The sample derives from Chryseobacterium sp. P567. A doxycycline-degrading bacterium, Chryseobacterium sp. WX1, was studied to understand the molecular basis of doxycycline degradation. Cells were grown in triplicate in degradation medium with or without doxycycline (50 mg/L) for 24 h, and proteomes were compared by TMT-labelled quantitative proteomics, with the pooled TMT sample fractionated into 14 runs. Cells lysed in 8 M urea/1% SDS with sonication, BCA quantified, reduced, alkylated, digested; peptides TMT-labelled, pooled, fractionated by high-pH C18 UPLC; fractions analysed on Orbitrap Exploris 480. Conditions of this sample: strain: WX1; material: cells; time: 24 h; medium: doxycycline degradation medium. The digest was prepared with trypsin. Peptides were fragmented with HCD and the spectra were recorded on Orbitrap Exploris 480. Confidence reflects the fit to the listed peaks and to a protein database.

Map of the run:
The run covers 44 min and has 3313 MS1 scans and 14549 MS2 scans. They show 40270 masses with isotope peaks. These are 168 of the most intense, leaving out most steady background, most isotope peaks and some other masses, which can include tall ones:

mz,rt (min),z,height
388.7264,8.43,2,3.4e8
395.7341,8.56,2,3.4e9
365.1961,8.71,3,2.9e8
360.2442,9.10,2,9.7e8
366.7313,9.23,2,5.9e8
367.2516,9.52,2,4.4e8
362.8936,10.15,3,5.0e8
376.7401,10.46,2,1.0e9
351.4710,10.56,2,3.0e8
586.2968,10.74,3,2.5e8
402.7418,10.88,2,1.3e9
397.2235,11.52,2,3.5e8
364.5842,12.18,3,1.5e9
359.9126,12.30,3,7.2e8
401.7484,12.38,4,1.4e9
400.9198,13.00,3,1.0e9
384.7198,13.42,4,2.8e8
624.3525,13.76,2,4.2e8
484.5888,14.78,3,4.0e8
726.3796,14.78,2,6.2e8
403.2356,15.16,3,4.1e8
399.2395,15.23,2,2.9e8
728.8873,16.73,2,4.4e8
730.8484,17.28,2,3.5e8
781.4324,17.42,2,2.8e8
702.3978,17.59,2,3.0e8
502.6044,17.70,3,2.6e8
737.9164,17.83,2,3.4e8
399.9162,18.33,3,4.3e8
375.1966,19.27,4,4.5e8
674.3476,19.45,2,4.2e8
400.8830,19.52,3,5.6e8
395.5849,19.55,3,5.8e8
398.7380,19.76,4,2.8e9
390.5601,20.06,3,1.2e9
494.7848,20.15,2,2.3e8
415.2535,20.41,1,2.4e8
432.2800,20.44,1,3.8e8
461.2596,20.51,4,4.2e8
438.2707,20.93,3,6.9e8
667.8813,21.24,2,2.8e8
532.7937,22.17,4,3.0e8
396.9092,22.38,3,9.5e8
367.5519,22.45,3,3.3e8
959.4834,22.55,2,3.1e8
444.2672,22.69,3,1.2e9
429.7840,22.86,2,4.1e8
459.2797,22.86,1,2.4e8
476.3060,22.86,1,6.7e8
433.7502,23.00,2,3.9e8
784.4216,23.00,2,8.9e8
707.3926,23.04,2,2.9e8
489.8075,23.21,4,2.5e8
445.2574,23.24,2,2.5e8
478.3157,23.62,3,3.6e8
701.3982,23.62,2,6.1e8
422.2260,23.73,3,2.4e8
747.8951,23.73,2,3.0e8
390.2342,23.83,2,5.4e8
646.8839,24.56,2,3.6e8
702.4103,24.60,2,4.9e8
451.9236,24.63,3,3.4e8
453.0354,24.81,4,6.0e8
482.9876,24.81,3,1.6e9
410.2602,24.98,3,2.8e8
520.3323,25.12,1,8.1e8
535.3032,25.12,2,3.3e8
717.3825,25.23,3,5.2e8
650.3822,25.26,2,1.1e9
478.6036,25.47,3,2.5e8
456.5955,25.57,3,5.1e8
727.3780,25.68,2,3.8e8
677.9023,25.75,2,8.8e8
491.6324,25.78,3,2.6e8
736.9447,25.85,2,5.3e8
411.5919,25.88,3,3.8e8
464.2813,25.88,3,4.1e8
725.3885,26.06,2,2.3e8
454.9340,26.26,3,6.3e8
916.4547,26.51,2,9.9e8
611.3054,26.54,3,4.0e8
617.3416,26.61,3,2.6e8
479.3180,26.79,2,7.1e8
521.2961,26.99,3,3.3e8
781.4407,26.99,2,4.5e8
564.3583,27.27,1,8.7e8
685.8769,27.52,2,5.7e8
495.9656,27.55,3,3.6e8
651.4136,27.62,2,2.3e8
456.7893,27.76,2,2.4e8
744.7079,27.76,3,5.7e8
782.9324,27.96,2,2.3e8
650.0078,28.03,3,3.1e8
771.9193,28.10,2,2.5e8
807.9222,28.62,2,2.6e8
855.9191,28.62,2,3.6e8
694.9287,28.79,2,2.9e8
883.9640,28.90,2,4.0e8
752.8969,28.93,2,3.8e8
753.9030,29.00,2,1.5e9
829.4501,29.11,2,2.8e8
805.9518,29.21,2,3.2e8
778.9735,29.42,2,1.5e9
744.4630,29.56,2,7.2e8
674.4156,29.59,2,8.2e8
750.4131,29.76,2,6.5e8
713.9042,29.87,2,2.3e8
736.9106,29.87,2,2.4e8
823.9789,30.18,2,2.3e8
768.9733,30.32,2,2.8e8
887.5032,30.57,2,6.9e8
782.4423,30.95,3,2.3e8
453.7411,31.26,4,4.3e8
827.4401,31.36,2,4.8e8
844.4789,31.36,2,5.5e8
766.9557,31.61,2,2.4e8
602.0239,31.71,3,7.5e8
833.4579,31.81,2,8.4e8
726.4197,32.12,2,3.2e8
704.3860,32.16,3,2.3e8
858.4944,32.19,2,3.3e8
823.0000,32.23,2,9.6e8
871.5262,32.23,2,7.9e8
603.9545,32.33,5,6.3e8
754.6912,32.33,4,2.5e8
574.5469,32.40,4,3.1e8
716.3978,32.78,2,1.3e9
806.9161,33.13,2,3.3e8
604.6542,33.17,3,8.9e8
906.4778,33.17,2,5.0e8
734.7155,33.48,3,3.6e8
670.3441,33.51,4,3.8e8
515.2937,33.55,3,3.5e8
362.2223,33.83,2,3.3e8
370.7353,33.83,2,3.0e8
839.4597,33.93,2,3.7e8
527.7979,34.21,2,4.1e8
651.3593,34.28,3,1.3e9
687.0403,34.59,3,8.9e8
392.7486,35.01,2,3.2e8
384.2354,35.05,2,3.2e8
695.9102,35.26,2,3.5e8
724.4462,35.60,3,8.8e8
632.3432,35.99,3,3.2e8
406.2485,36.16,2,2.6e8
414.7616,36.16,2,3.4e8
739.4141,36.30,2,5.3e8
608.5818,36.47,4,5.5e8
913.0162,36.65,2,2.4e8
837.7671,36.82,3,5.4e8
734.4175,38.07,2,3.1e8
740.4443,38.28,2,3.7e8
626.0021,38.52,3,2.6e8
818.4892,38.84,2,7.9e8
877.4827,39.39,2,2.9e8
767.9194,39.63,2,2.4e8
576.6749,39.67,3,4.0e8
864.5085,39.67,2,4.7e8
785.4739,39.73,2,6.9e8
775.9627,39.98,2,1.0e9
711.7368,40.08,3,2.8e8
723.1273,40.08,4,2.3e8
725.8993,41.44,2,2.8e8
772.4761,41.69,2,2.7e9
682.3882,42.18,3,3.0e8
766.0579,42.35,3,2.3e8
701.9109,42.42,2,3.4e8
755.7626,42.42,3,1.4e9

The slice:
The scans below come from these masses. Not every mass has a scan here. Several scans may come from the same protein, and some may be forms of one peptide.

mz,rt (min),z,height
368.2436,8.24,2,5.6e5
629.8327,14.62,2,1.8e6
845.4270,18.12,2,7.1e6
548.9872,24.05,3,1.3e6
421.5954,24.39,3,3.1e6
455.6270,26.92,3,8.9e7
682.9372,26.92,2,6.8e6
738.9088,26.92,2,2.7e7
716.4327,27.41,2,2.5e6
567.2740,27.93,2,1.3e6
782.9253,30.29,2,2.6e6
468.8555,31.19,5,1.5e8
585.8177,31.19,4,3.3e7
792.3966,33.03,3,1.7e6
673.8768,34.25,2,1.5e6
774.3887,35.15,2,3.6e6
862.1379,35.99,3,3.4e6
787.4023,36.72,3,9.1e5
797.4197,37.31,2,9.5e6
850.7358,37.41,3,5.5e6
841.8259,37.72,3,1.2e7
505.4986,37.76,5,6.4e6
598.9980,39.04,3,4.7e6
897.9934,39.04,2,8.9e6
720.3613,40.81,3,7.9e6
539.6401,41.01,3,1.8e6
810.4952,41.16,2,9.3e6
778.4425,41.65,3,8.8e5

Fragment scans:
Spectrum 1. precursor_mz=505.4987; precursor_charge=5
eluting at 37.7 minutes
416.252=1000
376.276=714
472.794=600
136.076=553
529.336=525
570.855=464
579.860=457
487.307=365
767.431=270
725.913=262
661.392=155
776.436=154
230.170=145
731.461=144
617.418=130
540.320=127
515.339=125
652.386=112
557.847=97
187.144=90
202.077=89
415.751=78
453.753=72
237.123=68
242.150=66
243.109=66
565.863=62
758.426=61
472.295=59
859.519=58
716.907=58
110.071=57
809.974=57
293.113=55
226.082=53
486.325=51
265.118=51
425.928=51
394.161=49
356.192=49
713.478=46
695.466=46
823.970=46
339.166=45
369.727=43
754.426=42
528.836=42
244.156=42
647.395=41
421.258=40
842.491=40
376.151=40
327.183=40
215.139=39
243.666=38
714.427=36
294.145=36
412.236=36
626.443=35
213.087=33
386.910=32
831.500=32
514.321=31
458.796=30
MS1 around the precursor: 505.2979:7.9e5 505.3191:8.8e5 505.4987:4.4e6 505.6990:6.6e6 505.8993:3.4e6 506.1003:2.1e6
Suggested sequence: [TMT6plex]-K[TMT6plex]EDILTYETLQNLQK[TMT6plex] [confident]
Protein: Ribosome-binding ATPase YchF (ychF, A0A411DMJ1, Chryseobacterium indologenes)
Labelled peaks: 416.252 [b(3)++], 376.276 [y(1)], 472.794 [b(4)++], 136.076 [imm(Y)], 529.336 [b(5)++], 570.855 [b(6)-H2O++], 579.860 [b(6)++], 487.307 [y(2)-NH3], 767.431 [b(9)-H2O++], 725.913 [b(8)++], 661.392 [b(7)++], 776.436 [b(9)++], 230.170 [tag ion], 731.461 [y(4)], 617.418 [y(3)], 652.386 [b(7)-H2O++], 187.144 [LT-CO internal], 237.123 [TY-CO internal], 242.150 [LQ internal], 243.109 [QN internal], 859.519 [y(5)], 716.907 [b(8)-H2O++], 293.113 [YE internal], 486.325 [y(2)-H2O], 265.118 [TY internal], 394.161 [TYE internal], 356.192 [LQN internal], 823.970 [b(10)-H2O++], 244.156 [y(2)-NH3++], 842.491 [y(5)-NH3], 376.151 [TYE-H2O internal], 215.139 [LT internal], 714.427 [y(4)-NH3], 831.500 [b(3)]

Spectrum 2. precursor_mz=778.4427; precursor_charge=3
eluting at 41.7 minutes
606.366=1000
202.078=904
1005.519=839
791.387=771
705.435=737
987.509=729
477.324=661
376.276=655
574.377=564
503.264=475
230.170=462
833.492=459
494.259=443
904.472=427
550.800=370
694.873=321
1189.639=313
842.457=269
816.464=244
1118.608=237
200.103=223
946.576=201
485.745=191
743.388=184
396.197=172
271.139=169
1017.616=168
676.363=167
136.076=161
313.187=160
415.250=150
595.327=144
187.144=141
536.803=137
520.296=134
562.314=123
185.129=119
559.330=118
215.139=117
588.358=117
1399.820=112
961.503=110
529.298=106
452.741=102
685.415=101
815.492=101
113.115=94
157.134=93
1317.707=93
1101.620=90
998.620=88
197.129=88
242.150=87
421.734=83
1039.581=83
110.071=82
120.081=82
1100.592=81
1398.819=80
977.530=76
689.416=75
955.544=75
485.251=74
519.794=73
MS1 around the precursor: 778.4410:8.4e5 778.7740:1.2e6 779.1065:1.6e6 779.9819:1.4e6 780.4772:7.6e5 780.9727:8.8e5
Suggested sequence: [TMT6plex]-NANVDVITLGQ[Deamidated]YLQPTK[TMT6plex] [tentative]; else [TMT6plex]-NANVDVITLGQYLQ[Deamidated]PTK[TMT6plex] [tentative]
Protein: Lipoyl synthase (lipA, A0A1Z3VXC1, Chryseobacterium indologenes)
Labelled peaks (first sequence): 477.324 [y(2)], 376.276 [y(1)], 574.377 [y(3)], 230.170 [tag ion], 842.457 [b(6)], 743.388 [b(5)], 136.076 [imm(Y)], 415.250 [b(2)], 529.298 [b(3)], 685.415 [y(4)-NH3], 955.544 [b(7)]

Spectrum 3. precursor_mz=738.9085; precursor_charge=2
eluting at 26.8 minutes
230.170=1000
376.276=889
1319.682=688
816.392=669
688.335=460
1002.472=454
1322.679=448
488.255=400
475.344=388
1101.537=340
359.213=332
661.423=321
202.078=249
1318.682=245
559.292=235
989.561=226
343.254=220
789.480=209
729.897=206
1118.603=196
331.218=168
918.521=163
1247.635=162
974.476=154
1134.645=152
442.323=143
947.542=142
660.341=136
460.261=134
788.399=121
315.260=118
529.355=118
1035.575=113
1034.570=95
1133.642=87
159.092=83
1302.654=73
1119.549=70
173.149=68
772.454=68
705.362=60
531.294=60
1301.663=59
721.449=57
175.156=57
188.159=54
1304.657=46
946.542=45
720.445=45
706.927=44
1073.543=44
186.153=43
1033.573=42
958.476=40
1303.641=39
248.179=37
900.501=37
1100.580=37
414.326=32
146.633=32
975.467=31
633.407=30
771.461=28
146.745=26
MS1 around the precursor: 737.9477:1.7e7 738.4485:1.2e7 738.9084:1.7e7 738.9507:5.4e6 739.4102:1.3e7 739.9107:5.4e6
Suggested sequence: [TMT6plex]-EEAEQWVK[TMT6plex] [confident]
Protein: YCII-related domain-containing protein (EU348_12395, A0A411DNL5, Chryseobacterium indologenes)
Labelled peaks: 230.170 [tag ion], 376.276 [y(1)], 816.392 [b(5)], 688.335 [b(4)], 1002.472 [b(6)], 488.255 [b(2)], 475.344 [y(2)], 1101.537 [b(7)], 359.213 [b(1)], 661.423 [y(3)], 559.292 [b(3)], 989.561 [y(6)], 789.480 [y(4)], 729.897 [p-H2O++], 1118.603 [y(7)], 331.218 [a(1)], 918.521 [y(5)], 974.476 [a(6)], 660.341 [a(4)], 460.261 [a(2)], 788.399 [a(5)], 159.092 [imm(W)], 772.454 [y(4)-NH3], 531.294 [a(3)], 1073.543 [a(7)]

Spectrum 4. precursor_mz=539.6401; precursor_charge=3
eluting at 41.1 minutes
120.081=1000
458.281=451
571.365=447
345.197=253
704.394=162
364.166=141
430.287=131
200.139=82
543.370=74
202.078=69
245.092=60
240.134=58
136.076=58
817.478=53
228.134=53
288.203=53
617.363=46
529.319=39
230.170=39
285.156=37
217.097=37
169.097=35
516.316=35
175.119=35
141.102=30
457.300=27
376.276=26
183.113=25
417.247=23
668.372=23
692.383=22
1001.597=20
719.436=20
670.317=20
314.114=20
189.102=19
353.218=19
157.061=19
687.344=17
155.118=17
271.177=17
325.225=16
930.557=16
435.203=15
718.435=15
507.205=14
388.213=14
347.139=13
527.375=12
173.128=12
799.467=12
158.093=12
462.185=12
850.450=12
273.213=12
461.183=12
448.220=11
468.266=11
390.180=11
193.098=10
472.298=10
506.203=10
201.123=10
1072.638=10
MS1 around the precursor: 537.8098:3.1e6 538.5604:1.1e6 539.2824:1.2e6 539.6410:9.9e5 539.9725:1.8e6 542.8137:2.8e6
Suggested sequence: NLGYPAALLSTVEIR [confident]
Protein: UDP-N-acetylmuramoyl-L-alanyl-D-glutamate--2,6-diaminopimelate ligase (murE, A0A411DSB2, Chryseobacterium indologenes)
Labelled peaks: 704.394 [y(6)], 200.139 [a(2)], 136.076 [imm(Y)], 817.478 [y(7)], 228.134 [b(2)], 288.203 [y(2)], 617.363 [y(5)], 285.156 [b(3)], 516.316 [y(4)], 175.119 [y(1)], 417.247 [y(3)], 1001.597 [y(9)], 670.317 [b(7)-NH3], 687.344 [b(7)], 271.177 [y(2)-NH3], 930.557 [y(8)], 799.467 [y(7)-H2O], 158.093 [y(1)-NH3], 448.220 [b(4)], 1072.638 [y(10)]

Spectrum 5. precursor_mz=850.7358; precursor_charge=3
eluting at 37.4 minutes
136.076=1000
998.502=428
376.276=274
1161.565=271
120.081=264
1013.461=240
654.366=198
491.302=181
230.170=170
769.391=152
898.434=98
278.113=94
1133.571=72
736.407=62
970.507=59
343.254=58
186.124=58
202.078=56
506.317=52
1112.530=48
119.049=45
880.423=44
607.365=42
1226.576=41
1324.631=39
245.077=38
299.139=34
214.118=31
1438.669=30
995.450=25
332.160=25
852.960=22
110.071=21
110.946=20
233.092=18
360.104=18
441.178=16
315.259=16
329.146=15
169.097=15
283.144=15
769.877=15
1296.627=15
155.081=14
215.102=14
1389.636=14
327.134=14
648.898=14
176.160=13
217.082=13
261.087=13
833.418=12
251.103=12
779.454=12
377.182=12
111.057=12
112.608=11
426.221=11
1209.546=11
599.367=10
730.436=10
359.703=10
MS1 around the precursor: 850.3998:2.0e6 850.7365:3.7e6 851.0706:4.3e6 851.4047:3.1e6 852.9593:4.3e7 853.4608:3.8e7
Suggested sequence: [TMT6plex]-LYTEDFYYNVDEDYDK[TMT6plex] [confident]
Protein: Uncharacterized protein (EU348_09130, A0A411DLX2, Chryseobacterium indologenes)
Labelled peaks: 136.076 [imm(Y)], 998.502 [b(6)], 376.276 [y(1)], 1161.565 [b(7)], 120.081 [imm(F)], 1013.461 [y(6)], 654.366 [y(3)], 491.302 [y(2)], 230.170 [tag ion], 769.391 [y(4)], 898.434 [y(5)], 278.113 [YN internal], 1133.571 [a(7)], 736.407 [b(4)], 970.507 [a(6)], 343.254 [b(1)], 186.124 [NV-CO internal], 506.317 [b(2)], 1112.530 [y(7)], 880.423 [y(5)-H2O], 607.365 [b(3)], 1226.576 [y(8)], 1324.631 [b(8)], 245.077 [ED internal], 299.139 [YY-CO internal], 214.118 [NV internal], 1438.669 [b(9)], 995.450 [y(6)-H2O], 360.104 [DED internal], 441.178 [YYN internal], 315.259 [a(1)], 329.146 [NVD internal], 1296.627 [a(8)], 215.102 [VD internal], 1389.636 [y(9)], 327.134 [YY internal], 217.082 [ED-CO internal], 833.418 [b(5)-H2O], 377.182 [YNV internal], 1209.546 [y(8)-NH3]

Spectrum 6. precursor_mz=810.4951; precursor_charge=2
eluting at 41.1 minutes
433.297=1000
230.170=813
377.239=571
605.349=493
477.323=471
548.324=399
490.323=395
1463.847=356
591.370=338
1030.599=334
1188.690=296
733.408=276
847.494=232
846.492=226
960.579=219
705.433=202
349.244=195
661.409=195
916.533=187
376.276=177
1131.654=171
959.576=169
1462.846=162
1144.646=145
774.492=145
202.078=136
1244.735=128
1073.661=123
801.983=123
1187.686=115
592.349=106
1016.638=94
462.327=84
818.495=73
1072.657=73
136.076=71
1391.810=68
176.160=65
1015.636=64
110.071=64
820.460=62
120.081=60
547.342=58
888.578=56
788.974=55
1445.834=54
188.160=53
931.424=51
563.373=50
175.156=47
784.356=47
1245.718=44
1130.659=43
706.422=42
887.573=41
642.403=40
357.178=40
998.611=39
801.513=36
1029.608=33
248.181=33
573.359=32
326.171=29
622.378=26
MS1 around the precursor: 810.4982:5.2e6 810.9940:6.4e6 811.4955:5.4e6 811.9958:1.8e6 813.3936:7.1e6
Suggested sequence: [TMT6plex]-FIDQIILN[Deamidated]GK[TMT6plex] [confident]
Protein: Gliding motility protein GldB (EU348_04440, A0A411DJD2, Chryseobacterium indologenes)
Labelled peaks: 433.297 [y(2)], 230.170 [tag ion], 377.239 [b(1)], 605.349 [b(3)], 548.324 [y(3)], 490.323 [b(2)], 733.408 [b(4)], 847.494 [b(5) isotope], 846.492 [b(5)], 349.244 [a(1)], 661.409 [y(4)], 376.276 [y(1)], 959.576 [b(6)], 774.492 [y(5)], 801.983 [p-NH3++], 1187.686 [b(8)], 462.327 [a(2)], 818.495 [a(5)], 1072.657 [b(7)], 1015.636 [y(7)], 120.081 [imm(F)], 1130.659 [y(8)], 887.573 [y(6)], 357.178 [IDQ internal], 998.611 [y(7)-NH3], 622.378 [y(9)++]

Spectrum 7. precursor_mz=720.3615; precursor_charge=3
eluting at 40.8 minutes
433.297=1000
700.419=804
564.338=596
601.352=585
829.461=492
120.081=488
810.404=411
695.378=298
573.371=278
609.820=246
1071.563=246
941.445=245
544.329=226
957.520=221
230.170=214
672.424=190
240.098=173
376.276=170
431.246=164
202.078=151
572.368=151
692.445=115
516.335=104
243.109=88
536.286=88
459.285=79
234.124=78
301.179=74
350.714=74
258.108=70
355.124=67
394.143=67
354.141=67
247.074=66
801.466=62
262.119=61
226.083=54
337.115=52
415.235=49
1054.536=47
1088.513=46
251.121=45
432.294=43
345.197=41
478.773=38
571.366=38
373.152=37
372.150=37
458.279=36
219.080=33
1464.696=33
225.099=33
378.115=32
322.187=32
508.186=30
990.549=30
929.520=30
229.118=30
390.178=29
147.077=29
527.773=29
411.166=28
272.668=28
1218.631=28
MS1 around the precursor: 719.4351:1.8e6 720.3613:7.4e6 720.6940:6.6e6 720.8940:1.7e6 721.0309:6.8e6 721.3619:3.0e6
Suggested sequence: [TMT6plex]-SNIGVEQNFMDMMGK[TMT6plex] [confident]
Protein: META domain-containing protein (EU348_10335, A0A411DMH5, Chryseobacterium indologenes)
Labelled peaks: 433.297 [y(2)], 700.419 [b(5)], 564.338 [y(3)], 601.352 [b(4)], 829.461 [b(6)], 120.081 [imm(F)], 810.404 [y(5)], 695.378 [y(4)], 1071.563 [b(8)], 941.445 [y(6)], 544.329 [b(3)], 957.520 [b(7)], 230.170 [tag ion], 672.424 [a(5)], 240.098 [EQ-H2O internal], 376.276 [y(1)], 431.246 [b(2)], 516.335 [a(3)], 243.109 [QN internal], 234.124 [NF-CO internal], 258.108 [EQ internal], 394.143 [FMD internal], 354.141 [EQN-H2O internal], 247.074 [MD internal], 801.466 [a(6)], 262.119 [NF internal], 1054.536 [b(8)-NH3], 1088.513 [y(7)], 372.150 [EQN internal], 219.080 [MD-CO internal], 1464.696 [b(11)], 378.115 [MDM internal], 508.186 [NFMD internal], 929.520 [a(7)], 229.118 [VE internal], 390.178 [QNF internal], 1218.631 [b(9)]

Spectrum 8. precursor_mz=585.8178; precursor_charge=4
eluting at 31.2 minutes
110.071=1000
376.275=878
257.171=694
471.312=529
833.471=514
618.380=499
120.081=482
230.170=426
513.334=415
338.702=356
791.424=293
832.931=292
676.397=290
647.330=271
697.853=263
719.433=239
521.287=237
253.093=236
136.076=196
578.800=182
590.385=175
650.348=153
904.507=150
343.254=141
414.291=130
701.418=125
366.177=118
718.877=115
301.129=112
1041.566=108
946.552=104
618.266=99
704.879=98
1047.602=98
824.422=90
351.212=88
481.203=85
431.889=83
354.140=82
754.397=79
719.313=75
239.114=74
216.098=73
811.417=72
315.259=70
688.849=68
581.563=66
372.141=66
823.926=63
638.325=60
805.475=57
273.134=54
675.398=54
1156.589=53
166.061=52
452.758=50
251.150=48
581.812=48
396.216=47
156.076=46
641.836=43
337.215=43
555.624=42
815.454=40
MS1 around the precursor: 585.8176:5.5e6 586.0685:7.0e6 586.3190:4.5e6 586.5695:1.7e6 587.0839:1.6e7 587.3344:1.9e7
Suggested sequence: [TMT6plex]-IAGFTNLTHDHLDYHK[TMT6plex] [confident]
Protein: UDP-N-acetylmuramoyl-L-alanyl-D-glutamate--2,6-diaminopimelate ligase (murE, A0A411DSB2, Chryseobacterium indologenes)
Labelled peaks: 110.071 [imm(H)], 376.275 [y(1)], 257.171 [y(2)++], 471.312 [b(3)], 833.471 [b(6)], 618.380 [b(4)], 120.081 [imm(F)], 230.170 [tag ion], 513.334 [y(2)], 338.702 [y(3)++], 791.424 [y(4)], 832.931 [b(13)++], 676.397 [y(3)], 647.330 [y(8)++], 697.853 [y(9)++], 719.433 [b(5)], 521.287 [y(6)++], 253.093 [HD internal], 136.076 [imm(Y)], 578.800 [y(7)++], 590.385 [a(4)], 650.348 [b(10)++], 904.507 [y(5)], 343.254 [b(1)], 414.291 [b(2)], 701.418 [b(5)-H2O], 366.177 [DHL internal], 718.877 [b(11)++], 301.129 [YH internal], 1041.566 [y(6)], 946.552 [b(7)], 1047.602 [b(8)], 824.422 [b(13)-NH3++], 481.203 [DHLD internal], 431.889 [y(8)+++], 354.140 [THD internal], 754.397 [y(10)++], 239.114 [TH internal], 216.098 [TN internal], 811.417 [y(11)++], 315.259 [a(1)], 688.849 [y(9)-H2O++], 581.563 [p-NH3++++], 823.926 [b(13)-H2O++], 638.325 [y(8)-H2O++], 805.475 [a(6)], 273.134 [YH-CO internal], 1156.589 [y(7)], 452.758 [y(5)++], 251.150 [HL internal], 581.812 [p-NH3++++ isotope], 396.216 [y(4)++], 641.836 [b(10)-NH3++], 555.624 [b(13)+++], 815.454 [b(6)-H2O]

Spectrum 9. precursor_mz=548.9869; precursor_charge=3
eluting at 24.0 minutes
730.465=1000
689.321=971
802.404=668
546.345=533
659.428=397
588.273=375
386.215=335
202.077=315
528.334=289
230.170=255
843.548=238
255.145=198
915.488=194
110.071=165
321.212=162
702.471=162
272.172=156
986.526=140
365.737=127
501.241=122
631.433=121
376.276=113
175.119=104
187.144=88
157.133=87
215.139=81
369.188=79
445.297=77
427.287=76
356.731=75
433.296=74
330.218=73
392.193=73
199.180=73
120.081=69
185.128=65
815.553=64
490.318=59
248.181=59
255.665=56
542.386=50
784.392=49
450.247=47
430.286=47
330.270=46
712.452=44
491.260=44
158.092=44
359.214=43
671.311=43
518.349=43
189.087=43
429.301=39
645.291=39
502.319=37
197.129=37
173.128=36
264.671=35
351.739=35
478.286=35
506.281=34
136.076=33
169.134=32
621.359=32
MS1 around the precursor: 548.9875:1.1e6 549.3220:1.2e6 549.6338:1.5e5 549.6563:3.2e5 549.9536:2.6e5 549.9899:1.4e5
Suggested sequence: K[TMT6plex]STLAIITSDNPR [fairly confident]
Protein: UDP-N-acetylmuramoyl-L-alanyl-D-glutamate--2,6-diaminopimelate ligase (murE, A0A411DSB2, Chryseobacterium indologenes)
Labelled peaks: 730.465 [b(5)], 689.321 [y(6)], 802.404 [y(7)], 546.345 [b(3)], 659.428 [b(4)], 588.273 [y(5)], 386.215 [y(3)], 528.334 [b(3)-H2O], 230.170 [tag ion], 843.548 [b(6)], 255.145 [y(2)-NH3], 915.488 [y(8)], 321.212 [b(4)-H2O++], 702.471 [a(5)], 272.172 [y(2)], 986.526 [y(9)], 365.737 [b(5)++], 501.241 [y(4)], 631.433 [a(4)], 175.119 [y(1)], 187.144 [TL-CO internal], 157.133 [LA-CO internal], 215.139 [TL internal], 369.188 [y(3)-NH3], 445.297 [b(2)], 427.287 [b(2)-H2O], 356.731 [b(5)-H2O++], 330.218 [b(4)++], 185.128 [LA internal], 815.553 [a(6)], 784.392 [y(7)-H2O], 330.270 [a(1)], 712.452 [b(5)-H2O], 158.092 [y(1)-NH3], 671.311 [y(6)-H2O], 518.349 [a(3)], 189.087 [ST internal], 197.129 [TL-H2O internal], 264.671 [b(3)-H2O++]

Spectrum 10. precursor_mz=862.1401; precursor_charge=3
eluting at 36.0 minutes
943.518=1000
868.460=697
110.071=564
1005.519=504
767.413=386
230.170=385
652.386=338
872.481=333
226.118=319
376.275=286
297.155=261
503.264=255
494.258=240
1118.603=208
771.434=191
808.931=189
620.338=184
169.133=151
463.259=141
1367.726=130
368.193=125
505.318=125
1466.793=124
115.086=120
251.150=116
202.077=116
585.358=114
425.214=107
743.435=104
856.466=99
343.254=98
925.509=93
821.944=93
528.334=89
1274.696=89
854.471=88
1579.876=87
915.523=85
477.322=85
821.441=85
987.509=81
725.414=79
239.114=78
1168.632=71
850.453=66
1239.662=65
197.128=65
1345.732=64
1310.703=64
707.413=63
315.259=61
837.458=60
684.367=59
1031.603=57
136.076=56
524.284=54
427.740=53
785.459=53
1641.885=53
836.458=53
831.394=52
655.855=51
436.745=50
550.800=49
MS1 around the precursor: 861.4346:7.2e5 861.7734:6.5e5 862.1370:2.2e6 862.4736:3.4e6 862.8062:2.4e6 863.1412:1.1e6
Suggested sequence: [TMT6plex]-IGQGWTAPQAAGVIHTDFEK[TMT6plex] [fairly confident]
Protein: Ribosome-binding ATPase YchF (ychF, A0A411DMJ1, Chryseobacterium indologenes)
Labelled peaks: 943.518 [b(7)], 868.460 [y(5)], 110.071 [imm(H)], 1005.519 [y(6)], 767.413 [y(4)], 230.170 [tag ion], 652.386 [y(3)], 872.481 [b(6)], 226.118 [PQ internal], 376.275 [y(1)], 297.155 [APQ internal], 503.264 [y(6)++], 494.258 [y(6)-H2O++], 1118.603 [y(7)], 771.434 [b(5)], 1367.726 [b(12)], 368.193 [APQA internal], 505.318 [y(2)], 1466.793 [b(13)], 251.150 [IH internal], 585.358 [b(4)], 425.214 [PQAAG internal], 743.435 [a(5)], 856.466 [p-NH3+++], 343.254 [b(1)], 925.509 [b(7)-H2O], 821.944 [y(13)++ isotope], 528.334 [b(3)], 1274.696 [y(9)], 854.471 [b(6)-H2O], 1579.876 [b(14)], 915.523 [a(7)], 821.441 [y(13)++], 987.509 [y(6)-H2O], 239.114 [HT internal], 1168.632 [b(9)], 850.453 [y(5)-H2O], 1239.662 [b(10)], 1345.732 [y(10)], 1310.703 [b(11)], 315.259 [a(1)], 524.284 [PQAAGV internal], 1641.885 [y(13)], 550.800 [y(7)-H2O++]

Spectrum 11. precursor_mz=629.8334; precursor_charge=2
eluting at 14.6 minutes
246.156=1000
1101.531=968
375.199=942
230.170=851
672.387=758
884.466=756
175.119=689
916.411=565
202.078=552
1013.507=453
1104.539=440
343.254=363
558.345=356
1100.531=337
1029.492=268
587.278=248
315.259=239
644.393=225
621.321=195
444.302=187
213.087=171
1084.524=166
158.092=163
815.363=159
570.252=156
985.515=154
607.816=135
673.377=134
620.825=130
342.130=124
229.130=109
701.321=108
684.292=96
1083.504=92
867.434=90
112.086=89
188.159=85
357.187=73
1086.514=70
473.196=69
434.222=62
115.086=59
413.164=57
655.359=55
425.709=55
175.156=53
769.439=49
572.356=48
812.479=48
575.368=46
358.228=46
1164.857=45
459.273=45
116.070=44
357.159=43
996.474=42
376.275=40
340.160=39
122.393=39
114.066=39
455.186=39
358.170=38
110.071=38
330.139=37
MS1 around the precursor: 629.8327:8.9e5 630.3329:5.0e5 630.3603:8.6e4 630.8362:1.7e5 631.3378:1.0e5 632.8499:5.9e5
Suggested sequence: [TMT6plex]-LTNNPDEAR [confident]
Protein: MvdD family ATP-grasp ribosomal peptide maturase (EU348_03705, A0A411DIW1, Chryseobacterium indologenes)
Labelled peaks: 246.156 [y(2)], 375.199 [y(3)], 230.170 [tag ion], 672.387 [b(4)], 884.466 [b(6)], 175.119 [y(1)], 916.411 [y(8)], 1013.507 [b(7)], 343.254 [b(1)], 558.345 [b(3)], 587.278 [y(5)], 315.259 [a(1)], 644.393 [a(4)], 621.321 [p-NH3++], 444.302 [b(2)], 213.087 [PD internal], 158.092 [y(1)-NH3], 815.363 [y(7)], 570.252 [y(5)-NH3], 985.515 [a(7)], 620.825 [p-H2O++], 342.130 [PDE internal], 229.130 [y(2)-NH3], 701.321 [y(6)], 684.292 [y(6)-NH3], 867.434 [b(6)-NH3], 112.086 [imm(R-NH3)], 357.187 [y(3)-H2O], 473.196 [y(4)-NH3], 413.164 [PDEA internal], 655.359 [b(4)-NH3], 769.439 [b(5)], 996.474 [b(7)-NH3], 358.170 [y(3)-NH3], 330.139 [TNN internal]

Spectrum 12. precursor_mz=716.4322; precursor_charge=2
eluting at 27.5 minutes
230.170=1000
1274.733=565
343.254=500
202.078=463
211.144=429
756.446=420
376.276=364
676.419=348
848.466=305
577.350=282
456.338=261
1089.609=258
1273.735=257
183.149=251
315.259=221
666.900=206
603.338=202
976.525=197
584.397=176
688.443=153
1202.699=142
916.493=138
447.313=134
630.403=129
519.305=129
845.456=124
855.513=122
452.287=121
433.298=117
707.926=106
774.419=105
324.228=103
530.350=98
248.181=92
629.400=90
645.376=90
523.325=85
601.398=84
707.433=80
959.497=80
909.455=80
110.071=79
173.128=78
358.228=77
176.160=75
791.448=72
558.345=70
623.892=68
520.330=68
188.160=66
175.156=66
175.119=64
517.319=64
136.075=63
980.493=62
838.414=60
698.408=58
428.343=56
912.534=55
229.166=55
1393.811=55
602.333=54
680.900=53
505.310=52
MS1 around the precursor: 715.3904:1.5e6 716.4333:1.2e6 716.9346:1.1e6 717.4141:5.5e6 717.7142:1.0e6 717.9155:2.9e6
Suggested sequence: [TMT6plex]-LLQGDVGSGK[TMT6plex] [confident]
Protein: ATP-dependent DNA helicase RecG (recG, A0AAD0YWS7, Chryseobacterium indologenes)
Labelled peaks: 230.170 [tag ion], 343.254 [b(1)], 756.446 [b(5)], 376.276 [y(1)], 676.419 [y(5)], 848.466 [y(7)], 577.350 [y(4)], 456.338 [b(2)], 1089.609 [y(9)], 315.259 [a(1)], 976.525 [y(8)], 584.397 [b(3)], 855.513 [b(6)], 433.298 [y(2)], 707.926 [p-NH3++], 774.419 [y(6)-NH3], 707.433 [p-H2O++], 959.497 [y(8)-NH3], 791.448 [y(6)], 520.330 [y(3)], 428.343 [a(2)], 912.534 [b(7)]

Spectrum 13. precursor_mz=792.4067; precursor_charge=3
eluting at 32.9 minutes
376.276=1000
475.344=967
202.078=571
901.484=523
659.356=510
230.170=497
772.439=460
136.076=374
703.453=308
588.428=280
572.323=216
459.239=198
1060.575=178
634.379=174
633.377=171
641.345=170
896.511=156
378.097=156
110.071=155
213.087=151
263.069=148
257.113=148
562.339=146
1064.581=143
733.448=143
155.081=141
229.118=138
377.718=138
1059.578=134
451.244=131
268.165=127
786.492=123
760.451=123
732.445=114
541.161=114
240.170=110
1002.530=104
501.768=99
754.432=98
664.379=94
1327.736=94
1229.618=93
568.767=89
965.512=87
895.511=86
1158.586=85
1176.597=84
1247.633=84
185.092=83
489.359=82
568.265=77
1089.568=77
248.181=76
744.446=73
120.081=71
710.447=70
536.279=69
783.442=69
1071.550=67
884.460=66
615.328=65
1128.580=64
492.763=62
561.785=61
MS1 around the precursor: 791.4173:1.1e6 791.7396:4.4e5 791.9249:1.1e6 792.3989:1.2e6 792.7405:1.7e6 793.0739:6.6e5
Suggested sequence: [TMT6plex]-NDISIETSSAYDM[Oxidation]DIVK[TMT6plex] [confident]
Protein: a variant or close relative of Decarboxylase (AOB46_17755, A0A0N0IUN8, Chryseobacterium indologenes)
Labelled peaks: 376.276 [y(1)], 475.344 [y(2)], 901.484 [b(6)], 659.356 [b(4)], 230.170 [tag ion], 772.439 [b(5)], 136.076 [imm(Y)], 703.453 [y(4)], 588.428 [y(3)], 572.323 [b(3)], 459.239 [b(2)], 641.345 [b(4)-H2O], 378.097 [DM[Oxidation]D internal], 263.069 [DM[Oxidation] internal], 1064.581 [y(7)-CH4SO], 229.118 [DI internal], 786.492 [y(5)-CH4SO], 541.161 [YDM[Oxidation]D internal], 1002.530 [b(7)], 754.432 [b(5)-H2O], 1229.618 [b(10)-H2O], 965.512 [y(6)], 1158.586 [b(9)-H2O], 1176.597 [b(9)], 1247.633 [b(10)], 1089.568 [b(8)], 744.446 [a(5)], 1071.550 [b(8)-H2O], 884.460 [b(6)-NH3], 1128.580 [y(7)]

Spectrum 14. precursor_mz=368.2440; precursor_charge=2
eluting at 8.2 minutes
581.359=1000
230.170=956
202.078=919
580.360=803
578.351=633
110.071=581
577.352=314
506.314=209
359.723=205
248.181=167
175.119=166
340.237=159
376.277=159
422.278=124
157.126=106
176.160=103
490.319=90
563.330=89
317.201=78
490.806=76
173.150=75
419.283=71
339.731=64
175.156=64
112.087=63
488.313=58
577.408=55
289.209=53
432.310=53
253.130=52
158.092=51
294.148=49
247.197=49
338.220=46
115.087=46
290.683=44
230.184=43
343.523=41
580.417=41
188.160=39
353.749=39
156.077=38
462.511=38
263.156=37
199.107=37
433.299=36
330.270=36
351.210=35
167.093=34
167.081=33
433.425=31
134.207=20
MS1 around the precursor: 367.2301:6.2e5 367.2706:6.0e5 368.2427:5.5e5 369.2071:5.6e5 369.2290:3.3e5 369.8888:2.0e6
Suggested sequence: unknown

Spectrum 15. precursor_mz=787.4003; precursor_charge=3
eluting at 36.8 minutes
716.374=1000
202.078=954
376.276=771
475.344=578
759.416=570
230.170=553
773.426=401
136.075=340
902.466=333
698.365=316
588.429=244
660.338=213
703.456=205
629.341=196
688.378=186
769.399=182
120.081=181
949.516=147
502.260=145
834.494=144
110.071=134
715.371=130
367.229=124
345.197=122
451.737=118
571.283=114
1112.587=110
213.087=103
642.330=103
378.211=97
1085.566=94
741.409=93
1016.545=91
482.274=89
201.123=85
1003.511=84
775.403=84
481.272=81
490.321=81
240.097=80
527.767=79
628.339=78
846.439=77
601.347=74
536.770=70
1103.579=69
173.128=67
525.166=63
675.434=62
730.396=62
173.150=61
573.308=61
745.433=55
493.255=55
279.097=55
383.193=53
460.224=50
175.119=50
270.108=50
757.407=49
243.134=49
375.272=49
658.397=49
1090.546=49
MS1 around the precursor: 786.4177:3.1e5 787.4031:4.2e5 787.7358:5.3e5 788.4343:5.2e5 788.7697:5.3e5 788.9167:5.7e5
Relative to scan 13, the neutral mass is about 15.02 Da lighter. The peaks in common include scan 13's y(1), y(2), y(3) and y(4).
Suggested sequence: [TMT6plex]-N[Deamidated]DISIETSSAYDMDIVK[TMT6plex] [confident]
Protein: a variant or close relative of Decarboxylase (AOB46_17755, A0A0N0IUN8, Chryseobacterium indologenes)
Labelled peaks: 376.276 [y(1)], 475.344 [y(2)], 230.170 [tag ion], 773.426 [b(5)], 136.075 [imm(Y)], 902.466 [b(6)], 588.429 [y(3)], 660.338 [b(4)], 703.456 [y(4)], 949.516 [y(6)], 834.494 [y(5)], 345.197 [b(1)], 1112.587 [y(7)], 642.330 [b(4)-H2O], 1003.511 [b(7)], 525.166 [YDMD internal], 573.308 [b(3)], 745.433 [a(5)], 460.224 [b(2)], 1090.546 [b(8)]

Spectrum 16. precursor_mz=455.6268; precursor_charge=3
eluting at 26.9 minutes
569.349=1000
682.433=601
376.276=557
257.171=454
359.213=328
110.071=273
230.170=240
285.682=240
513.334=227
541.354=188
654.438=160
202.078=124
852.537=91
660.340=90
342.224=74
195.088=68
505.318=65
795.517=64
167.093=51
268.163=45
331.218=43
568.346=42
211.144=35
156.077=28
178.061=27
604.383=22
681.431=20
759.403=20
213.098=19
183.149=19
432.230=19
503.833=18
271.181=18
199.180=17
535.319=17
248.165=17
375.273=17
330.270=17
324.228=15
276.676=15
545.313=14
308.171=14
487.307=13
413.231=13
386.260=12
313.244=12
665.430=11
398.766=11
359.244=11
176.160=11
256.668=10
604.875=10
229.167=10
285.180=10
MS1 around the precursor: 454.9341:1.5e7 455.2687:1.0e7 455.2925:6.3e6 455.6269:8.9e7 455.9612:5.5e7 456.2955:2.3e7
Suggested sequence: [TMT6plex]-EPLIIGHK[TMT6plex] [confident]
Protein: Hydrogenase (EG352_15725, A0A1Z3W6N2, Chryseobacterium indologenes)
Labelled peaks: 569.349 [b(3)], 682.433 [b(4)], 376.276 [y(1)], 257.171 [y(2)++], 359.213 [b(1)], 110.071 [imm(H)], 230.170 [tag ion], 285.682 [y(3)++], 513.334 [y(2)], 541.354 [a(3)], 654.438 [a(4)], 852.537 [b(6)], 342.224 [y(4)++], 195.088 [GH internal], 795.517 [b(5)], 167.093 [GH-CO internal], 331.218 [a(1)], 211.144 [PL internal], 183.149 [PL-CO internal], 503.833 [y(7)++], 324.228 [PLI internal], 308.171 [IGH internal], 665.430 [y(4)-H2O], 398.766 [y(5)++]

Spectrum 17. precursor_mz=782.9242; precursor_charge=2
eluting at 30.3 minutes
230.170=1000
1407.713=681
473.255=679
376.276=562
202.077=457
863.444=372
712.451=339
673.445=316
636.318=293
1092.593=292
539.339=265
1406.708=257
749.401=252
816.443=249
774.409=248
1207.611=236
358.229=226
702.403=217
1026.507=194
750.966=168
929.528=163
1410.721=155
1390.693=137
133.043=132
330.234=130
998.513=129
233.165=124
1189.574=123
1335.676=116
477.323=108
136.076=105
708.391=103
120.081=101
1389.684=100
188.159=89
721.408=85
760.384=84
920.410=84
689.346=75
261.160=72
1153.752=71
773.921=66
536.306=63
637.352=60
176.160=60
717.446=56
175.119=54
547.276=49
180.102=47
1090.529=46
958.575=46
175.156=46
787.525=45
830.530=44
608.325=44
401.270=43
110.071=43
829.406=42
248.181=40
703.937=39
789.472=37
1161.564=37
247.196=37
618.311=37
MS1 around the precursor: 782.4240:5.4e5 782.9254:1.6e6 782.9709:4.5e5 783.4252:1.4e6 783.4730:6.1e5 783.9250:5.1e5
Suggested sequence: [TMT6plex]-QDYLNYYK[TMT6plex] [confident]
Protein: Uncharacterized protein (EU348_09130, A0A411DLX2, Chryseobacterium indologenes)
Labelled peaks: 230.170 [tag ion], 473.255 [b(2)], 376.276 [y(1)], 863.444 [b(5)], 636.318 [b(3)], 1092.593 [y(6)], 539.339 [y(2)], 749.401 [b(4)], 816.443 [y(4)], 774.409 [p-NH3++], 1207.611 [y(7)], 358.229 [b(1)], 702.403 [y(3)], 1026.507 [b(6)], 929.528 [y(5)], 330.234 [a(1)], 998.513 [a(6)], 1189.574 [b(7)], 136.076 [imm(Y)], 721.408 [a(4)], 773.921 [p-H2O++], 608.325 [a(3)], 618.311 [b(3)-H2O]

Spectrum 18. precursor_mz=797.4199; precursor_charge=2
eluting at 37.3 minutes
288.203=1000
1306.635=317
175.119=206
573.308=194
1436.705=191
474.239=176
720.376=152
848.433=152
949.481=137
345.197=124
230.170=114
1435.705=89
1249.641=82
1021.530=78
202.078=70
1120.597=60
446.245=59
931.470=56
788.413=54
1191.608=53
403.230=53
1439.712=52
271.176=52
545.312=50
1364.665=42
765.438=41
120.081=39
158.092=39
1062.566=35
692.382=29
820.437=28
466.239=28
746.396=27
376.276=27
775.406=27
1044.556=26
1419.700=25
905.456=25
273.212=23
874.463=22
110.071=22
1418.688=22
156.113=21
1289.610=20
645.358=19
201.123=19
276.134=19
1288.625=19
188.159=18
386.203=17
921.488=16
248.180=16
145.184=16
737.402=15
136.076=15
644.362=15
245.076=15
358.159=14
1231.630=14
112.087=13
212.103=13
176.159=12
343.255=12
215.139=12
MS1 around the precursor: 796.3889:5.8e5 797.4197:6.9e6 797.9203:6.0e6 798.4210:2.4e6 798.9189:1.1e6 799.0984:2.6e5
Suggested sequence: [TMT6plex]-DEVFQTIEDIR [confident]
Protein: Lipoyl synthase (lipA, A0A1Z3VXC1, Chryseobacterium indologenes)
Labelled peaks: 288.203 [y(2)], 1306.635 [b(9)], 175.119 [y(1)], 573.308 [b(3)], 474.239 [b(2)], 720.376 [b(4)], 848.433 [b(5)], 949.481 [b(6)], 345.197 [b(1)], 230.170 [tag ion], 1249.641 [y(10)], 1021.530 [y(8)], 1120.597 [y(9)], 446.245 [a(2)], 931.470 [b(6)-H2O], 788.413 [p-H2O++], 1191.608 [b(8)], 403.230 [y(3)], 271.176 [y(2)-NH3], 545.312 [a(3)], 120.081 [imm(F)], 158.092 [y(1)-NH3], 1062.566 [b(7)], 692.382 [a(4)], 820.437 [a(5)], 1044.556 [b(7)-H2O], 874.463 [y(7)], 1289.610 [b(9)-NH3], 645.358 [y(5)], 276.134 [FQ internal], 1288.625 [b(9)-H2O], 386.203 [y(3)-NH3], 921.488 [a(6)], 245.076 [ED internal], 358.159 [IED internal], 1231.630 [y(10)-H2O], 112.087 [imm(R-NH3)], 215.139 [TI internal]

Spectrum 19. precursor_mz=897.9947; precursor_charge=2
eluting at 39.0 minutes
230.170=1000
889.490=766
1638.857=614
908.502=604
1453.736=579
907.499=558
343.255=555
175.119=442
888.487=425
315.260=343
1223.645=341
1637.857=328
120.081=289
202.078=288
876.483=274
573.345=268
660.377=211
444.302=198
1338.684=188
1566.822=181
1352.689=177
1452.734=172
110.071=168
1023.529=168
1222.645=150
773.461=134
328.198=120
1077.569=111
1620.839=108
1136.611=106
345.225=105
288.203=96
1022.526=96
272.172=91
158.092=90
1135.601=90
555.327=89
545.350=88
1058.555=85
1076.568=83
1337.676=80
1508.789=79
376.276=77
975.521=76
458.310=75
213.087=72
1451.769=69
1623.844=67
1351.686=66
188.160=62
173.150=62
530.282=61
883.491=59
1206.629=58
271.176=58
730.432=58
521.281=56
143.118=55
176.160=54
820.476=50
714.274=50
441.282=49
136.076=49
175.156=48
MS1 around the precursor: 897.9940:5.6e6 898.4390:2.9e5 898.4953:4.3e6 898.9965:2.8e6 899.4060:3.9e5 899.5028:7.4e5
Suggested sequence: [TMT6plex]-LTESIDSTFNIGIR [confident]
Protein: Decarboxylase (AOB46_17755, A0A0N0IUN8, Chryseobacterium indologenes)
Labelled peaks: 230.170 [tag ion], 908.502 [y(8) isotope], 907.499 [y(8)], 343.255 [b(1)], 175.119 [y(1)], 888.487 [b(6)], 315.260 [a(1)], 1223.645 [b(9)], 120.081 [imm(F)], 573.345 [b(3)], 660.377 [b(4)], 444.302 [b(2)], 1452.734 [y(13)], 1222.645 [y(11)], 773.461 [b(5)], 328.198 [y(3)-NH3], 1077.569 [b(8) isotope], 1136.611 [y(10) isotope], 345.225 [y(3)], 288.203 [y(2)], 1022.526 [y(9)], 158.092 [y(1)-NH3], 1135.601 [y(10)], 545.350 [a(3)], 1058.555 [b(8)-H2O], 1076.568 [b(8)], 1337.676 [b(10)], 975.521 [b(7)], 458.310 [y(4)], 1351.686 [y(12)], 271.176 [y(2)-NH3], 441.282 [y(4)-NH3]

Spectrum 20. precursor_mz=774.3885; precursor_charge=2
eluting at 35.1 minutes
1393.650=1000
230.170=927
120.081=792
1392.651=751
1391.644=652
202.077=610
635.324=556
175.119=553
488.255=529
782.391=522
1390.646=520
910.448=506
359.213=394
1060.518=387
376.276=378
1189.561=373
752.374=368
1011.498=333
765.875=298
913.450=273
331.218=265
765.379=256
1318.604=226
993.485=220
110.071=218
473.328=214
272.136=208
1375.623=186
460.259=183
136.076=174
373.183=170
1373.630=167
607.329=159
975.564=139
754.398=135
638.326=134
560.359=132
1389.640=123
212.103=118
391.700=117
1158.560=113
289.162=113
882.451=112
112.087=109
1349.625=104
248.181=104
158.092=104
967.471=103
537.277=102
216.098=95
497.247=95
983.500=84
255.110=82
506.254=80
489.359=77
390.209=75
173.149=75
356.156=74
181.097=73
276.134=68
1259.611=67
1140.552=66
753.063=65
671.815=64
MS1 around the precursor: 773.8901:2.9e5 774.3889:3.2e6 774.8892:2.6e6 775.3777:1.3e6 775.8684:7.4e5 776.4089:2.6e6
Suggested sequence: [TMT6plex]-EEFFQTFTNR [confident]
Protein: Glyoxalase/bleomycin resistance/extradiol dioxygenase family protein (EU348_09750, A0A411DMD9, Chryseobacterium indologenes)
Labelled peaks: 230.170 [tag ion], 120.081 [imm(F)], 635.324 [b(3)], 175.119 [y(1)], 488.255 [b(2)], 782.391 [b(4)], 910.448 [b(5)], 359.213 [b(1)], 1060.518 [y(8)], 1189.561 [y(9)], 1011.498 [b(6)], 765.875 [p-NH3++], 913.450 [y(7)], 331.218 [a(1)], 765.379 [p-H2O++], 993.485 [b(6)-H2O], 272.136 [y(2)-NH3], 460.259 [a(2)], 373.183 [y(3)-NH3], 607.329 [a(3)], 754.398 [a(4)], 638.326 [y(5)], 1158.560 [b(7)], 289.162 [y(2)], 882.451 [a(5)], 112.087 [imm(R-NH3)], 158.092 [y(1)-NH3], 537.277 [y(4)], 216.098 [TN internal], 983.500 [a(6)], 390.209 [y(3)], 276.134 [FQ internal], 1259.611 [b(8)], 1140.552 [b(7)-H2O]

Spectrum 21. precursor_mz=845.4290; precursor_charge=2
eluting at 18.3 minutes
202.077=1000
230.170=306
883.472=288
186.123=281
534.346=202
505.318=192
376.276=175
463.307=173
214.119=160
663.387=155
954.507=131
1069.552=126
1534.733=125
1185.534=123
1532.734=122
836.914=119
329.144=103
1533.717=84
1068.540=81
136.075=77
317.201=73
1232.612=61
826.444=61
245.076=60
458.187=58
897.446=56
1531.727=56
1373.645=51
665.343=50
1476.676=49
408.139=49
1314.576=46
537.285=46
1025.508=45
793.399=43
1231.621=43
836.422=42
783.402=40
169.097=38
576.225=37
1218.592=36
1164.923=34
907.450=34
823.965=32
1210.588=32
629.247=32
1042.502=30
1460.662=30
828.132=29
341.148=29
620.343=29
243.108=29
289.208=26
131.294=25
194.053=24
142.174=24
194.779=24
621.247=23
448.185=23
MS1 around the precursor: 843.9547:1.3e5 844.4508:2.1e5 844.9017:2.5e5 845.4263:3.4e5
Suggested sequence: [TMT6plex]-SYGQQNYDEK[TMT6plex] [confident]
Protein: Glycoside hydrolase family 92 protein (EU348_19895, A0A411DSH4, Chryseobacterium indologenes)
Labelled peaks: 230.170 [tag ion], 505.318 [y(2)], 376.276 [y(1)], 1185.534 [b(8)], 836.914 [p-NH3++], 136.075 [imm(Y)], 317.201 [b(1)], 897.446 [y(5)], 1373.645 [y(9)], 665.343 [b(4)], 408.139 [YDE internal], 1314.576 [b(9)], 537.285 [b(3)], 1025.508 [y(6)], 793.399 [b(5)], 836.422 [p-H2O++], 783.402 [y(4)], 907.450 [b(6)], 1210.588 [y(8)], 620.343 [y(3)], 289.208 [a(1)]

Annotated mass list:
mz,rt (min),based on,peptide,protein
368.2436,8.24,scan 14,unlabelled,-
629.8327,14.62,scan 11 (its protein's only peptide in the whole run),[TMT6plex]-LTNNPDEAR,MvdD family ATP-grasp ribosomal peptide maturase (A0A411DIW1) (rests on one peptide)
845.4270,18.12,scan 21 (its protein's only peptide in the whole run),[TMT6plex]-SYGQQNYDEK[TMT6plex],Glycoside hydrolase family 92 protein (A0A411DSH4) (rests on one peptide)
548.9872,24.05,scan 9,K[TMT6plex]STLAIITSDNPR,murE
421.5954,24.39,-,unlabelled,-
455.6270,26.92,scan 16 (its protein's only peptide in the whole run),[TMT6plex]-EPLIIGHK[TMT6plex],Hydrogenase (A0A1Z3W6N2) (rests on one peptide)
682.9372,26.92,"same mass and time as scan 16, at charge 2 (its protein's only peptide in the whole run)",[TMT6plex]-EPLIIGHK[TMT6plex],Hydrogenase (A0A1Z3W6N2) (rests on one peptide)
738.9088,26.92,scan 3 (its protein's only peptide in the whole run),[TMT6plex]-EEAEQWVK[TMT6plex],YCII-related domain-containing protein (A0A411DNL5) (rests on one peptide)
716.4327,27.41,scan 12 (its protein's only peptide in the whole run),[TMT6plex]-LLQGDVGSGK[TMT6plex],recG (rests on one peptide)
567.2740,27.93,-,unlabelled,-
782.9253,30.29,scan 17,[TMT6plex]-QDYLNYYK[TMT6plex],Uncharacterized protein (A0A411DLX2)
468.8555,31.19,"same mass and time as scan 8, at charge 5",[TMT6plex]-IAGFTNLTHDHLDYHK[TMT6plex],murE
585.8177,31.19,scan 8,[TMT6plex]-IAGFTNLTHDHLDYHK[TMT6plex],murE
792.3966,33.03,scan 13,[TMT6plex]-NDISIETSSAYDM[Oxidation]DIVK[TMT6plex],a variant or close relative of Decarboxylase (A0A0N0IUN8)
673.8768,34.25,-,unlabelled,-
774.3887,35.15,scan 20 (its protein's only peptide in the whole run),[TMT6plex]-EEFFQTFTNR,Glyoxalase/bleomycin resistance/extradiol dioxygenase family protein (A0A411DMD9) (rests on one peptide)
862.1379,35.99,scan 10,[TMT6plex]-IGQGWTAPQAAGVIHTDFEK[TMT6plex],ychF
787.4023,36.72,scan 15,[TMT6plex]-N[Deamidated]DISIETSSAYDMDIVK[TMT6plex],a variant or close relative of Decarboxylase (A0A0N0IUN8)
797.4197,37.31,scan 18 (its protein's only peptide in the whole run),[TMT6plex]-DEVFQTIEDIR,lipA (rests on one peptide)
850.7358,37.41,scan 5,[TMT6plex]-LYTEDFYYNVDEDYDK[TMT6plex],Uncharacterized protein (A0A411DLX2)
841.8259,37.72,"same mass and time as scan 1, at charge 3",[TMT6plex]-K[TMT6plex]EDILTYETLQNLQK[TMT6plex],ychF
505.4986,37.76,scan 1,[TMT6plex]-K[TMT6plex]EDILTYETLQNLQK[TMT6plex],ychF
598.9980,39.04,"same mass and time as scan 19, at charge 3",[TMT6plex]-LTESIDSTFNIGIR,Decarboxylase (A0A0N0IUN8)
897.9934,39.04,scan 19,[TMT6plex]-LTESIDSTFNIGIR,Decarboxylase (A0A0N0IUN8)
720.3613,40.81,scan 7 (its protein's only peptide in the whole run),[TMT6plex]-SNIGVEQNFMDMMGK[TMT6plex],META domain-containing protein (A0A411DMH5) (rests on one peptide)
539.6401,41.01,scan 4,NLGYPAALLSTVEIR,murE
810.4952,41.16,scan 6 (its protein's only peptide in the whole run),[TMT6plex]-FIDQIILN[Deamidated]GK[TMT6plex],Gliding motility protein GldB (A0A411DJD2) (rests on one peptide)
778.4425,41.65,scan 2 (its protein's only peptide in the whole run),[TMT6plex]-NANVDVITLGQ[Deamidated]YLQPTK[TMT6plex] (uncertain),lipA (rests on one peptide)

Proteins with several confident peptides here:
- Scans 1 and 10: 2 peptides of Ribosome-binding ATPase YchF (ychF, A0A411DMJ1, Chryseobacterium indologenes). These scans cover residues 154-168 and 295-314 of its 363 residues.
- Scans 2 and 18: 2 peptides of Lipoyl synthase (lipA, A0A1Z3VXC1, Chryseobacterium indologenes). These scans cover residues 215-242 of its 288 residues.
- Scans 4, 8 and 9: 3 peptides of UDP-N-acetylmuramoyl-L-alanyl-D-glutamate--2,6-diaminopimelate ligase (murE, A0A411DSB2, Chryseobacterium indologenes). These scans cover residues 128-142, 196-211 and 393-405 of its 486 residues.
- Scans 5 and 17: 2 peptides of Uncharacterized protein (EU348_09130, A0A411DLX2, Chryseobacterium indologenes). These scans cover residues 144-159 and 177-184 of its 189 residues.
- Scans 13, 15 and 19: 2 peptides of Decarboxylase (AOB46_17755, A0A0N0IUN8, Chryseobacterium indologenes) or of its close relatives.